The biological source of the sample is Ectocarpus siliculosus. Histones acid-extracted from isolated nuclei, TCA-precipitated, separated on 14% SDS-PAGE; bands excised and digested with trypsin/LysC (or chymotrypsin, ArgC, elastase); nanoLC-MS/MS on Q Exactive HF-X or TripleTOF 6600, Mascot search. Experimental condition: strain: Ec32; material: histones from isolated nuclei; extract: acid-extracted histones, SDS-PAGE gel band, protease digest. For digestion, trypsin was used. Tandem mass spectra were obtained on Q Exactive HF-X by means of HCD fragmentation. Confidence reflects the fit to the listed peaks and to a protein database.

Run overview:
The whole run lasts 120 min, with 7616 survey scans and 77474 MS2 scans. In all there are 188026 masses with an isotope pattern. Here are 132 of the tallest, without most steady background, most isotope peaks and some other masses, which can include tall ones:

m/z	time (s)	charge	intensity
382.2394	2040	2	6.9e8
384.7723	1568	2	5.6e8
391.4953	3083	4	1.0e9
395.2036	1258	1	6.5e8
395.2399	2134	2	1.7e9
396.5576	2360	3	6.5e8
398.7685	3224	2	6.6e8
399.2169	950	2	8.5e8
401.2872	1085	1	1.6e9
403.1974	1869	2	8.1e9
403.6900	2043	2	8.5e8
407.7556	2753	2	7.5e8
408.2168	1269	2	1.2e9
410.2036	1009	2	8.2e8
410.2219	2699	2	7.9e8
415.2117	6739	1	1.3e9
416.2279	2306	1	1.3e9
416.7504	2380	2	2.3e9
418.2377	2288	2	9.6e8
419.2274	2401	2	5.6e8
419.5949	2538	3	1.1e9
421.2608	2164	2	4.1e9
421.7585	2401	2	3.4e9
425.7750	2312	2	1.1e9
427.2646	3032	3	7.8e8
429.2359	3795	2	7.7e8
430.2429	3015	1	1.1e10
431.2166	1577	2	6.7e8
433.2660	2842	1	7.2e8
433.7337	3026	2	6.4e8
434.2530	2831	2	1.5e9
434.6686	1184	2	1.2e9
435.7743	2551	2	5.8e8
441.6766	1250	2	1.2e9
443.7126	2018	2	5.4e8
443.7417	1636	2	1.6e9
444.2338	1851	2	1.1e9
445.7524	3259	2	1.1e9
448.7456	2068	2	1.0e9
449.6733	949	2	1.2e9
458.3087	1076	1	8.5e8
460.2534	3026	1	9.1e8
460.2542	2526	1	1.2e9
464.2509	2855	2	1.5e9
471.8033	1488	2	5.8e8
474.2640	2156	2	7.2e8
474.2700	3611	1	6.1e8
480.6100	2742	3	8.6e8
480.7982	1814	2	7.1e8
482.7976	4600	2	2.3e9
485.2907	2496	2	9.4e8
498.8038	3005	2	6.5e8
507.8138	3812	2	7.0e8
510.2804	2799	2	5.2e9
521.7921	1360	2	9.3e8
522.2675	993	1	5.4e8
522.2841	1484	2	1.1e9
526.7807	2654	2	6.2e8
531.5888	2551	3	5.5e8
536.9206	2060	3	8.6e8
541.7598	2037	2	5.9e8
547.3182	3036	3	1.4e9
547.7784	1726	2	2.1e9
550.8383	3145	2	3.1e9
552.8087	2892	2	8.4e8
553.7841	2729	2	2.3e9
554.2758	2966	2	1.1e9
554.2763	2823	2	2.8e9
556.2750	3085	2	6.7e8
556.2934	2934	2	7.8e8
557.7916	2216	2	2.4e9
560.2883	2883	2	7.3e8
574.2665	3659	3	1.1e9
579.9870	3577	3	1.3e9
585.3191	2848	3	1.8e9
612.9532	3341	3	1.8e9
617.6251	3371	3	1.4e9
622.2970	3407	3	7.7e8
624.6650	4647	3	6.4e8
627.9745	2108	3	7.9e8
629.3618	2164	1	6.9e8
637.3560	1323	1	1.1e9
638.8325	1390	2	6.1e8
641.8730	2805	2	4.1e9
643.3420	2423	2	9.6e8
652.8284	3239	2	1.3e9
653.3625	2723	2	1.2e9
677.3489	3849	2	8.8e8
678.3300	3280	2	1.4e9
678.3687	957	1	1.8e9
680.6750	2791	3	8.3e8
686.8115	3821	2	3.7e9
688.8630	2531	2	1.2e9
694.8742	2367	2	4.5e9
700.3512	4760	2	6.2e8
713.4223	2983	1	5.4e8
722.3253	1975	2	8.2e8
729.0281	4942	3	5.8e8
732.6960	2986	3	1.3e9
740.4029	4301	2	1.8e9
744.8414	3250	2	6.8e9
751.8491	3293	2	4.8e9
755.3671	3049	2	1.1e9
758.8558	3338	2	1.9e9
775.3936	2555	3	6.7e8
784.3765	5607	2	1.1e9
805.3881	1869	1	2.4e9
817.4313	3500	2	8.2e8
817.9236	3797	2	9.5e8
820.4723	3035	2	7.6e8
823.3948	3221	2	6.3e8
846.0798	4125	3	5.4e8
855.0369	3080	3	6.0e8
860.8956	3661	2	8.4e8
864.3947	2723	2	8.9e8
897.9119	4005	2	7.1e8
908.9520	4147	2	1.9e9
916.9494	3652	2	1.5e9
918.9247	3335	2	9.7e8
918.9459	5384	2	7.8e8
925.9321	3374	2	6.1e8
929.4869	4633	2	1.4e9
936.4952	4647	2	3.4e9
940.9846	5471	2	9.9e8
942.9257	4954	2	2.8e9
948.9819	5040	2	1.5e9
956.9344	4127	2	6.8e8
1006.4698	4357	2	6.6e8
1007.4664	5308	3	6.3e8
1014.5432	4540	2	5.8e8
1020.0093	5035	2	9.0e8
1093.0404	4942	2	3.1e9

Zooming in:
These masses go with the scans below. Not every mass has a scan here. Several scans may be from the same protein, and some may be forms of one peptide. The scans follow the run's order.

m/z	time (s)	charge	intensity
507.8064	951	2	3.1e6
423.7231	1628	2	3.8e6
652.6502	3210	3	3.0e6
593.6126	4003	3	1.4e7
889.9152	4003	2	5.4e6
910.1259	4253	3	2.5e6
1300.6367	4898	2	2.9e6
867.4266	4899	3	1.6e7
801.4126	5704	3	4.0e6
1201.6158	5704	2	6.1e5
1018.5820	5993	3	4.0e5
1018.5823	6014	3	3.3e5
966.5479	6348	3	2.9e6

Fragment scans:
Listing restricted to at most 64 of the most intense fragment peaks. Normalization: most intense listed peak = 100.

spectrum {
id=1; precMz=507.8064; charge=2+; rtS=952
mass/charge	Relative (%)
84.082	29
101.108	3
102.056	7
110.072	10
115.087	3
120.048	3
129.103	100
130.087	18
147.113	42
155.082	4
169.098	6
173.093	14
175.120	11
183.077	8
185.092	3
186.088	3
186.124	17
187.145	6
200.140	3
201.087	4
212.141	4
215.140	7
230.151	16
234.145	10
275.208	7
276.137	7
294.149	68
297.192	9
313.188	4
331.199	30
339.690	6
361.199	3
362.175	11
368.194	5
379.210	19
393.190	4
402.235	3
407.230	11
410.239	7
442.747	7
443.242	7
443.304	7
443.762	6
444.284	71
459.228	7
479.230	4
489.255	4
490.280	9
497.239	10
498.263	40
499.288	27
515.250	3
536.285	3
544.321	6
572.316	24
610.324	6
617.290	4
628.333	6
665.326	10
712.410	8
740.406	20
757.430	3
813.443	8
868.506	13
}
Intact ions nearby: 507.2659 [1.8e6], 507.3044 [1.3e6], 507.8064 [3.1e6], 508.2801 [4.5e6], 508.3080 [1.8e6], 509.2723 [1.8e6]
Assignments:
* 84.08 = K-NH3 immonium
* 101.11 = K immonium
* 129.10 = y1-H2O
* 130.09 = y1-NH3
* 147.11 = y1
* 275.21 = y2
* 443.30 = y4
* 499.29 = precursor-NH3++
* 544.32 = a5
* 572.32 = b5
* 712.41 = a7
* 740.41 = b7
* 868.51 = b8
Proposed sequence: RNTTVPAKK
Match probability: 0.35
Other contenders: anything else (prob. 0.65)
Another precursor seems to contribute: EAGKEPAPSK/2 at m/z 507.27, with b2 201.09, y2 234.15, y3 331.20, y4 402.24, b5 515.25, y6 628.33

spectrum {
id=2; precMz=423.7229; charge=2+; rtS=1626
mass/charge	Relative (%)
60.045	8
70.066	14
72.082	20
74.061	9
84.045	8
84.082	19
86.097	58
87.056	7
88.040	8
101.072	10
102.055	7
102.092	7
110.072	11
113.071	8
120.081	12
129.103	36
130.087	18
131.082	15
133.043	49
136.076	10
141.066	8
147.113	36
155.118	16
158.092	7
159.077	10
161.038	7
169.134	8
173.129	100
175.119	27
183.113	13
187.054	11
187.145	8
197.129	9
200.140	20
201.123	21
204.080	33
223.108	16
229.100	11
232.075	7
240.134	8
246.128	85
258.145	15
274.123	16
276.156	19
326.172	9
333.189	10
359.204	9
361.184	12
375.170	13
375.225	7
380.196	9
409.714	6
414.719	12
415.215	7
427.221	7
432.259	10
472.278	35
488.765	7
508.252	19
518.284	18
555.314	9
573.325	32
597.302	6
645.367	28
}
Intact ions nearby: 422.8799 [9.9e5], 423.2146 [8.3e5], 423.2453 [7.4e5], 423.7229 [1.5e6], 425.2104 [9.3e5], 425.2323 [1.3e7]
Assignments:
* 70.07 = P immonium
* 72.08 = V immonium
* 74.06 = T immonium
* 84.05 = E-H2O immonium
* 84.08 = K-NH3 immonium
* 86.10 = L/I immonium
* 102.06 = E immonium
* 129.10 = y1-H2O
* 130.09 = y1-NH3
* 133.04 = a1
* 147.11 = y1
* 246.13 = a2
* 258.15 = y2-H2O
* 274.12 = b2
* 276.16 = y2
* 326.17 = int. PVE
* 375.17 = b3
* 375.23 = y3
* 414.72 = precursor-H2O++
* 415.22 = precursor-NH3++
* 427.22 = int. TPVE
* 472.28 = y4
* 555.31 = y5-H2O
* 573.33 = y5
Proposed sequence: C[+57.0215]LTPVEK
Match probability: 0.99

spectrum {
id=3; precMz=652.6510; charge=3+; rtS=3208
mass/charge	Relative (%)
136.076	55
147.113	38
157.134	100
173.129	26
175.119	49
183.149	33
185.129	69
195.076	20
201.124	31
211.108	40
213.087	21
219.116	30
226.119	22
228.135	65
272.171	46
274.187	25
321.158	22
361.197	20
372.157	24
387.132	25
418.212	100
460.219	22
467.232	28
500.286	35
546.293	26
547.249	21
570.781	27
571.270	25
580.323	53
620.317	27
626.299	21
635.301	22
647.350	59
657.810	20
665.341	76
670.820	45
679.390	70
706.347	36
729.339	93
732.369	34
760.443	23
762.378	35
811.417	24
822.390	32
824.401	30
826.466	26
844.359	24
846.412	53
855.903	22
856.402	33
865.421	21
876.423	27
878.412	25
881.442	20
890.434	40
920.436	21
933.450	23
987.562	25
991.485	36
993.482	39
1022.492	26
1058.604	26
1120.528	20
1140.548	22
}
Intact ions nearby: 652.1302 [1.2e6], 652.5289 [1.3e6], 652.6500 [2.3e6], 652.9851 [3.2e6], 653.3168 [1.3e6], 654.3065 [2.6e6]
Assignments:
* 147.11 = y1
* 211.11 = b2-NH3
* 228.14 = b2
* 321.16 = y2
* 418.21 = y3
* 460.22 = int. QM[+15.9949]LA
* 547.25 = y4
* 570.78 = y9++
* 626.30 = y10-H2O++
* 635.30 = y10++
* 670.82 = y11++
* 732.37 = y6
* 846.41 = y7
* 855.90 = y14-H2O++
* 856.40 = y14-NH3++
* 920.44 = y15-NH3++
* 993.48 = y8
* 1140.55 = y9
Proposed sequence: VQQM[+15.9949]LAEFFNGKEPC[+71.0371]K
Match probability: 0.90

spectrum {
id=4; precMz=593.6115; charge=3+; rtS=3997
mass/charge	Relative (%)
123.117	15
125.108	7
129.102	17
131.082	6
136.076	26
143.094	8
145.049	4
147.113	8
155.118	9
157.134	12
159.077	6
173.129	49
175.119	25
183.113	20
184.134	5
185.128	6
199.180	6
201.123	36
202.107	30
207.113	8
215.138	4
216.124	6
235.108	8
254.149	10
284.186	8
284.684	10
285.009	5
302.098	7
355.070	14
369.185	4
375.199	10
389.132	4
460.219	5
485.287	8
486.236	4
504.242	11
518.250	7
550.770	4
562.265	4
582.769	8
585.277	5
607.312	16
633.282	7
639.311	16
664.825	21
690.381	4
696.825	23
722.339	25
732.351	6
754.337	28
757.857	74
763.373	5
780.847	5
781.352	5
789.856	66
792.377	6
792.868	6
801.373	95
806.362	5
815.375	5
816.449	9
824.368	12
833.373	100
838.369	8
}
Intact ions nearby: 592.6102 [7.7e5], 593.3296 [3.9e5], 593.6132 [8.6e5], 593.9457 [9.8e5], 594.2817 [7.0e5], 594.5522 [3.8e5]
Assignments:
* 131.08 = int. SA-CO
* 159.08 = int. SA
* 173.13 = a2
* 175.12 = y1
* 183.11 = b2-H2O
* 201.12 = b2
* 254.15 = b3-H2O
* 302.10 = int. ADD
* 375.20 = y3
* 389.13 = int. SADD
* 486.24 = y4-H2O
* 504.24 = y4
* 518.25 = y8++
* 550.77 = y9-CH4SO++
* 582.77 = y9++
* 607.31 = y10-CH4SO++
* 633.28 = y5
* 639.31 = y10++
* 664.83 = y11-CH4SO++
* 696.83 = y11++
* 722.34 = y12-CH4SO++
* 732.35 = y6
* 754.34 = y12++
* 757.86 = y13-CH4SO++
* 780.85 = y13-H2O++
* 781.35 = y13-H2O++ isotope
* 789.86 = y13++
* 801.37 = y14-CH4SO++
* 824.37 = y14-H2O++
* 833.37 = y14++
Proposed sequence: LSADDIERM[+15.9949]VEEAER
Match probability: 0.99

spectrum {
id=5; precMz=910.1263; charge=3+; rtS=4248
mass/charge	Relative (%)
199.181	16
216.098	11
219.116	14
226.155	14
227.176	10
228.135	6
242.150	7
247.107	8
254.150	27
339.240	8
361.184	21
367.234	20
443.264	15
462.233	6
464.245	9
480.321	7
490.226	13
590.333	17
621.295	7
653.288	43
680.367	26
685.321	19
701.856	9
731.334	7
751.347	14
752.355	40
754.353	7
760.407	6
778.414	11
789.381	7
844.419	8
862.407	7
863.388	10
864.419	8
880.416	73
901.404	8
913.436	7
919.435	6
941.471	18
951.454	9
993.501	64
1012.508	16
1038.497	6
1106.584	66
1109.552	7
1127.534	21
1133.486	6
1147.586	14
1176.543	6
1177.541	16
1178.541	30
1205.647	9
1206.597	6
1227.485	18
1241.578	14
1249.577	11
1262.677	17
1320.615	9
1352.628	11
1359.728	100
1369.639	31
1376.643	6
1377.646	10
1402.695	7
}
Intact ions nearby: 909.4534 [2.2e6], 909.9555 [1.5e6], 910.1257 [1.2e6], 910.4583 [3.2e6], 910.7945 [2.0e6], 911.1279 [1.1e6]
Assignments:
* 199.18 = int. LI-CO
* 216.10 = int. SQ
* 227.18 = int. LI
* 228.14 = int. QV
* 242.15 = int. IQ
* 254.15 = int. PGV
* 361.18 = y3
* 367.23 = int. PGVL
* 443.26 = b4
* 462.23 = b8-H2O++
* 480.32 = int. PGVLI
* 490.23 = y4
* 590.33 = b5
* 621.30 = b11++
* 653.29 = y5
* 680.37 = y12++
* 685.32 = b12++
* 752.36 = y6
* 760.41 = b7-H2O
* 778.41 = b7
* 862.41 = y7-H2O
* 863.39 = y7-NH3
* 880.42 = y7
* 941.47 = b8
* 993.50 = y8
* 1012.51 = b9
* 1106.58 = y9
* 1127.53 = b10
* 1205.65 = y10
* 1241.58 = b11
* 1262.68 = y11
* 1352.63 = b12-NH3
* 1359.73 = y12
* 1369.64 = b12
Proposed sequence: KSQVFSTYADNQPGVLIQVYEGER
Match probability: 0.99

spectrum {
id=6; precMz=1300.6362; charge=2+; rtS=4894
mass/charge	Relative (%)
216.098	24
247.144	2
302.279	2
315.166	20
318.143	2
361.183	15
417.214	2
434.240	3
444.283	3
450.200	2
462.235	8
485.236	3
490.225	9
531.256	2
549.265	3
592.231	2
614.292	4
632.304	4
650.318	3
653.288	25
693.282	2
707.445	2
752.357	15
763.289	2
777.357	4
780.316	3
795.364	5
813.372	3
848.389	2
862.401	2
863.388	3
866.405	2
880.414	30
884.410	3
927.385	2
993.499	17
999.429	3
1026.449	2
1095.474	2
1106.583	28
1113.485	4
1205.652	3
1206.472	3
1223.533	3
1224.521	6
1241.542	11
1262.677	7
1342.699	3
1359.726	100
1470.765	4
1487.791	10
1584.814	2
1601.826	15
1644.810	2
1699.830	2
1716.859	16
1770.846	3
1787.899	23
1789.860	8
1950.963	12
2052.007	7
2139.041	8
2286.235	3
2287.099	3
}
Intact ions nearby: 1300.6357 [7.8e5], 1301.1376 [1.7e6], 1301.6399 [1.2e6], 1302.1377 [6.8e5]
Compared with scan 5, the neutral mass is about 128.10 Da lighter. Recurring here: that scan's y5, y6, y7, y8, y9, y10, y11 and y12. Shifted by that mass: that scan's b4 to 315.17 (b3 here), b5 to 462.24 (b4 here), b7 to 650.32 (b6 here), b8 to 813.37 (b7 here), b9 to 884.41 (b8 here).
Assignments:
* 216.10 = b2
* 247.14 = int. VF
* 315.17 = b3
* 361.18 = y3
* 434.24 = a4
* 462.24 = b4
* 490.23 = y4
* 531.26 = b5-H2O
* 549.27 = b5
* 632.30 = b6-H2O
* 650.32 = b6
* 653.29 = y5
* 752.36 = y6
* 795.36 = b7-H2O
* 813.37 = b7
* 862.40 = y7-H2O
* 863.39 = y7-NH3
* 866.41 = b8-H2O
* 880.41 = y7
* 884.41 = b8
* 993.50 = y8
* 1095.47 = b10-H2O
* 1106.58 = y9
* 1113.49 = b10
* 1205.65 = y10
* 1223.53 = b11-H2O
* 1224.52 = b11-NH3
* 1241.54 = b11
* 1262.68 = y11
* 1342.70 = y12-NH3
* 1359.73 = y12
* 1470.77 = y13-NH3
* 1487.79 = y13
* 1584.81 = y14-NH3
* 1601.83 = y14
* 1699.83 = y15-NH3
* 1716.86 = y15
* 1787.90 = y16
* 1950.96 = y17
* 2052.01 = y18
* 2139.04 = y19
Proposed sequence: SQVFSTYADNQPGVLIQVYEGER
Match probability: 0.99

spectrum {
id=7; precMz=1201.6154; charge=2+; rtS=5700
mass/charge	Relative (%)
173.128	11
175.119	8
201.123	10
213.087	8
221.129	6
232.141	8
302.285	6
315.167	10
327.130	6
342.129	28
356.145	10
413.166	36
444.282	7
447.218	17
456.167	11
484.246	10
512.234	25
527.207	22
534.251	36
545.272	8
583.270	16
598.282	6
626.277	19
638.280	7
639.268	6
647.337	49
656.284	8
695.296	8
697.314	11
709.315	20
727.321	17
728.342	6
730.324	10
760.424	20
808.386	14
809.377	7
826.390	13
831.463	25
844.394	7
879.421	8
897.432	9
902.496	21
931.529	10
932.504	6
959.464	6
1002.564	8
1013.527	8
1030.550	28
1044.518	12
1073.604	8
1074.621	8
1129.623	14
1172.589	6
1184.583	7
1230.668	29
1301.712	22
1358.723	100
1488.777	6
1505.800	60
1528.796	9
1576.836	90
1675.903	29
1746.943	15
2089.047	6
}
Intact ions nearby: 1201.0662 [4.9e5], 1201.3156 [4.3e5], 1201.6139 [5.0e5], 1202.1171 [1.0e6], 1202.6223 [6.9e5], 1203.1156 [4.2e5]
Assignments:
* 173.13 = a2
* 201.12 = b2
* 213.09 = int. PD
* 315.17 = b3
* 327.13 = int. NPD
* 342.13 = int. PDE
* 413.17 = int. PDEA
* 447.22 = y4
* 512.23 = int. PDEAV
* 534.25 = y5
* 583.27 = int. PDEAVA
* 638.28 = b6-H2O
* 639.27 = b6-NH3
* 647.34 = y6
* 656.28 = b6
* 709.32 = b7-H2O
* 727.32 = b7
* 760.42 = y7
* 808.39 = b8-H2O
* 809.38 = b8-NH3
* 826.39 = b8
* 831.46 = y8
* 879.42 = b9-H2O
* 897.43 = b9
* 902.50 = y9
* 1013.53 = y10-NH3
* 1030.55 = y10
* 1129.62 = y11
* 1230.67 = y12
* 1301.71 = y13
* 1358.72 = y14
* 1488.78 = y15-NH3
* 1505.80 = y15
* 1576.84 = y16
* 1675.90 = y17
* 1746.94 = y18
Proposed sequence: SINPDEAVAFGATVQAAILSGQDK
Match probability: 0.99

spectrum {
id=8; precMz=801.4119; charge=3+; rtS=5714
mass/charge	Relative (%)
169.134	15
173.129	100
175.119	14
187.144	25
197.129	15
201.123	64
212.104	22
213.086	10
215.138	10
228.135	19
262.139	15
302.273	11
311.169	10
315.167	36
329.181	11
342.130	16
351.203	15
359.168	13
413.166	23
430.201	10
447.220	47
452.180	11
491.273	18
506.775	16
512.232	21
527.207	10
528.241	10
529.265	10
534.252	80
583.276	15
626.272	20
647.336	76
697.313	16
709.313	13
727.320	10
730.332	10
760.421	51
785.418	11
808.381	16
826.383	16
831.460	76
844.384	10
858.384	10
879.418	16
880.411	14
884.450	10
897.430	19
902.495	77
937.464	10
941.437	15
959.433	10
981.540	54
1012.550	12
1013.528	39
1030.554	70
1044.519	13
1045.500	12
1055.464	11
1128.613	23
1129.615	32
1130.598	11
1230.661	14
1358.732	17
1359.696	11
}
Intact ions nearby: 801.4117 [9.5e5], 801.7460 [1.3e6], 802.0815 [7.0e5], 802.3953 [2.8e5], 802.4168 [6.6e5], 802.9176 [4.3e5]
The same neutral mass as scan 7, at another charge and at about the same time. Recurring here: scan 7's y6, y7, y8, y9, y10, y11, y12 and y14.
Assignments:
* 173.13 = a2
* 201.12 = b2
* 212.10 = int. NP
* 213.09 = int. PD
* 228.14 = int. IN
* 262.14 = y2
* 311.17 = int. TVQ-H2O
* 315.17 = b3
* 329.18 = int. TVQ
* 342.13 = int. PDE
* 413.17 = int. PDEA
* 447.22 = y4
* 506.78 = y10-H2O++
* 512.23 = int. PDEAV
* 534.25 = y5
* 583.28 = int. PDEAVA
* 647.34 = y6
* 709.31 = b7-H2O
* 727.32 = b7
* 760.42 = y7
* 808.38 = b8-H2O
* 831.46 = y8
* 879.42 = b9-H2O
* 880.41 = b9-NH3
* 897.43 = b9
* 902.50 = y9
* 1012.55 = y10-H2O
* 1013.53 = y10-NH3
* 1030.55 = y10
* 1129.62 = y11
* 1230.66 = y12
* 1358.73 = y14
Proposed sequence: SINPDEAVAFGATVQAAILSGQDK
Match probability: 0.99

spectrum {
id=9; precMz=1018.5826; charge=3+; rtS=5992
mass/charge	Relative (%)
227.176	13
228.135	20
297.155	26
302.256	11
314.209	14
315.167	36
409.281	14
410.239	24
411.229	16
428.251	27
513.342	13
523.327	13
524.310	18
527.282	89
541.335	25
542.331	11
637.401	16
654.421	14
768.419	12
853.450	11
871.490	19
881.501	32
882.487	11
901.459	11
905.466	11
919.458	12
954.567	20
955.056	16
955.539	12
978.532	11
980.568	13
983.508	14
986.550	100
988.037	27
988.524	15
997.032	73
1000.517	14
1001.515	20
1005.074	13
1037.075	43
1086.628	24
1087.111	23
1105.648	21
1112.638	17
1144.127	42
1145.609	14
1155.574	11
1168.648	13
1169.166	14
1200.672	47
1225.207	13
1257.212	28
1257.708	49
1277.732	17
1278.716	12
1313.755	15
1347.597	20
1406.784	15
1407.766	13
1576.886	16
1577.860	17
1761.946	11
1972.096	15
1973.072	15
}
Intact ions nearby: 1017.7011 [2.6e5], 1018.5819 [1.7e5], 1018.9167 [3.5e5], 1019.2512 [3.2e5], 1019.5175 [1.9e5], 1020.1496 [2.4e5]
Assignments:
* 227.18 = int. LL
* 228.14 = b2
* 297.16 = b3-H2O
* 314.21 = int. SLL
* 315.17 = b3
* 410.24 = b4-H2O
* 411.23 = b4-NH3
* 428.25 = b4
* 513.34 = a5
* 523.33 = b5-H2O
* 524.31 = b5-NH3
* 541.34 = b5
* 637.40 = b6-NH3
* 654.42 = b6
* 986.55 = y19++
* 1005.07 = y20-CH4SO++
* 1037.08 = y20++
* 1086.63 = y21++
* 1105.65 = y10
* 1144.13 = y22++
* 1200.67 = y23++
* 1225.21 = y24-CH4SO++
* 1257.21 = y24++
* 1257.71 = y24++ isotope
* 1277.73 = y12
* 1313.76 = y25++
* 1406.78 = y13
* 1576.89 = y15
* 1761.95 = y17
* 1972.10 = y19
Proposed sequence: LNSLLLLDVTPLGQGLETAGGIM[+15.9949]TTLIKR
Match probability: 0.98

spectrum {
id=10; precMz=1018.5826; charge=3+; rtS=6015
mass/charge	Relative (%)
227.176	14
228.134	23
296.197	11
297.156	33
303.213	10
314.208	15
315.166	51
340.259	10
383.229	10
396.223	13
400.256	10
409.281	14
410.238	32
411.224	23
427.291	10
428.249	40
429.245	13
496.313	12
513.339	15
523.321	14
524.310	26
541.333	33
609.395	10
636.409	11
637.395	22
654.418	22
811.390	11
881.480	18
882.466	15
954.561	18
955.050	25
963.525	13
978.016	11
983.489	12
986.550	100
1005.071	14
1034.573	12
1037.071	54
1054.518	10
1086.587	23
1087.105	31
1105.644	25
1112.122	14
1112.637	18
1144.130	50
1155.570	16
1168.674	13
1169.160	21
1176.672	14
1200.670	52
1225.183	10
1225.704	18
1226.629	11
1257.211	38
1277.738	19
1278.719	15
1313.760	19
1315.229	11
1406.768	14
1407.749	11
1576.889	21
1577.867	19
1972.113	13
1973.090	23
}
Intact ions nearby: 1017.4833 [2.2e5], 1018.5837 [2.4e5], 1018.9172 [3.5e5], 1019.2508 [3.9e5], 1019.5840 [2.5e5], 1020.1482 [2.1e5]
The same precursor as scan 9 and at about the same time. Shared peaks include scan 9's y15, y19, y19++, y20++, y22++, y23++, y24++ and y25++.
Assignments:
* 227.18 = int. LL
* 228.13 = b2
* 296.20 = int. SLL-H2O
* 297.16 = b3-H2O
* 303.21 = y2
* 314.21 = int. SLL
* 315.17 = b3
* 340.26 = int. LLL
* 396.22 = int. PLGQ
* 400.26 = a4
* 410.24 = b4-H2O
* 411.22 = b4-NH3
* 427.29 = int. SLLL
* 428.25 = b4
* 513.34 = a5
* 523.32 = b5-H2O
* 524.31 = b5-NH3
* 541.33 = b5
* 636.41 = b6-H2O
* 637.40 = b6-NH3
* 654.42 = b6
* 881.48 = y17++
* 978.02 = y19-NH3++
* 986.55 = y19++
* 1005.07 = y20-CH4SO++
* 1037.07 = y20++
* 1086.59 = y21++
* 1105.64 = y10
* 1112.12 = y22-CH4SO++
* 1144.13 = y22++
* 1176.67 = y11
* 1200.67 = y23++
* 1257.21 = y24++
* 1277.74 = y12
* 1313.76 = y25++
* 1406.77 = y13
* 1576.89 = y15
* 1972.11 = y19
Proposed sequence: LNSLLLLDVTPLGQGLETAGGIM[+15.9949]TTLIKR
Match probability: 0.98

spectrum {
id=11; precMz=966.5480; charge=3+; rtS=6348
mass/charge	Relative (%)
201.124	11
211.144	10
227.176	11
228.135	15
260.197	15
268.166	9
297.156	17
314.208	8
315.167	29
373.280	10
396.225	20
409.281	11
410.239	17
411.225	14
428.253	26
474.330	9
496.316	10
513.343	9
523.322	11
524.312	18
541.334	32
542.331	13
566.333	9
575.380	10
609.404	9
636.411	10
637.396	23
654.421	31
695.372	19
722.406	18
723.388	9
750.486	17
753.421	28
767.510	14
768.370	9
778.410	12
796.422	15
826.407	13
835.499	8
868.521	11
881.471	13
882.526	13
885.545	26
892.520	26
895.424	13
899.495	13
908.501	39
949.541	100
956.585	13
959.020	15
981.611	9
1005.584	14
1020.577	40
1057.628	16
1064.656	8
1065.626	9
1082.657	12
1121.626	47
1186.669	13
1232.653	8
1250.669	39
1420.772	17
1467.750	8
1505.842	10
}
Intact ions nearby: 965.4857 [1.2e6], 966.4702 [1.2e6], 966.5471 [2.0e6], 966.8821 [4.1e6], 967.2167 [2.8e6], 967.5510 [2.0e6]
Relative to scan 9, this peptide measures about 156.10 Da lighter. The peaks in common include that scan's b2, b3, b4, b5 and b6. Shifted by that mass, divided by the ion's charge: scan 9's y10 to 949.54 (y9 here), y12 to 1121.63 (y11 here), y13 to 1250.67 (y12 here), y15 to 1420.77 (y14 here), y19++ to 908.50 (y18++ here).
Assignments:
* 201.12 = int. SL
* 211.14 = int. PL
* 227.18 = int. LL
* 228.14 = b2
* 260.20 = y2
* 268.17 = int. PLG
* 297.16 = b3-H2O
* 314.21 = int. SLL
* 315.17 = b3
* 373.28 = y3
* 396.23 = int. PLGQ
* 410.24 = b4-H2O
* 411.23 = b4-NH3
* 428.25 = b4
* 474.33 = y4
* 513.34 = a5
* 523.32 = b5-H2O
* 524.31 = b5-NH3
* 541.33 = b5
* 566.33 = int. PLGQGL
* 575.38 = y5
* 636.41 = b6-H2O
* 637.40 = b6-NH3
* 654.42 = b6
* 722.41 = y6
* 750.49 = b7-NH3
* 767.51 = b7
* 835.50 = y7
* 882.53 = b8
* 885.55 = y9-CH4SO
* 892.52 = y8
* 899.50 = y18-H2O++
* 908.50 = y18++
* 949.54 = y9
* 956.59 = y10-CH4SO
* 959.02 = y19++
* 981.61 = b9
* 1020.58 = y10
* 1057.63 = y11-CH4SO
* 1065.63 = b10-NH3
* 1082.66 = b10
* 1121.63 = y11
* 1186.67 = y12-CH4SO
* 1232.65 = y12-H2O
* 1250.67 = y12
* 1420.77 = y14
Proposed sequence: LNSLLLLDVTPLGQGLETAGGIM[+15.9949]TTLIK
Match probability: 0.98

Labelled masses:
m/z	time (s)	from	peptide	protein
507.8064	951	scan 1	RNTTVPAKK (only a guess)	HSP, if the peptide is right
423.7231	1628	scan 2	C[+57.0215]LTPVEK	HSP
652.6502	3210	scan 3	VQQM[+15.9949]LAEFFNGKEPC[+71.0371]K	HSP
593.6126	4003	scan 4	LSADDIERM[+15.9949]VEEAER	HSP
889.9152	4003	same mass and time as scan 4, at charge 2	LSADDIERM[+15.9949]VEEAER	HSP
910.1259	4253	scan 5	KSQVFSTYADNQPGVLIQVYEGER	HSP
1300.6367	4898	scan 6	SQVFSTYADNQPGVLIQVYEGER	HSP
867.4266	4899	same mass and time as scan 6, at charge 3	SQVFSTYADNQPGVLIQVYEGER	HSP
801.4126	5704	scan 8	SINPDEAVAFGATVQAAILSGQDK	HSP
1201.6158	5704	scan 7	SINPDEAVAFGATVQAAILSGQDK	HSP
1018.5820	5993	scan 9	LNSLLLLDVTPLGQGLETAGGIM[+15.9949]TTLIKR	HSP
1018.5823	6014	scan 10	LNSLLLLDVTPLGQGLETAGGIM[+15.9949]TTLIKR	HSP
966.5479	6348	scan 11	LNSLLLLDVTPLGQGLETAGGIM[+15.9949]TTLIK	HSP

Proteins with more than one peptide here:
- Scans 2, 3, 4, 5, 6, 7, 8, 9, 10 and 11: 8 peptides of Molecular chaperones HSP70/HSC70, HSP70 superfamily (HSP, D7FK90). These scans cover residues 315-321, 348-387, 391-419, 427-450 and 513-527 of its 658 residues. Scan 1 may belong here too.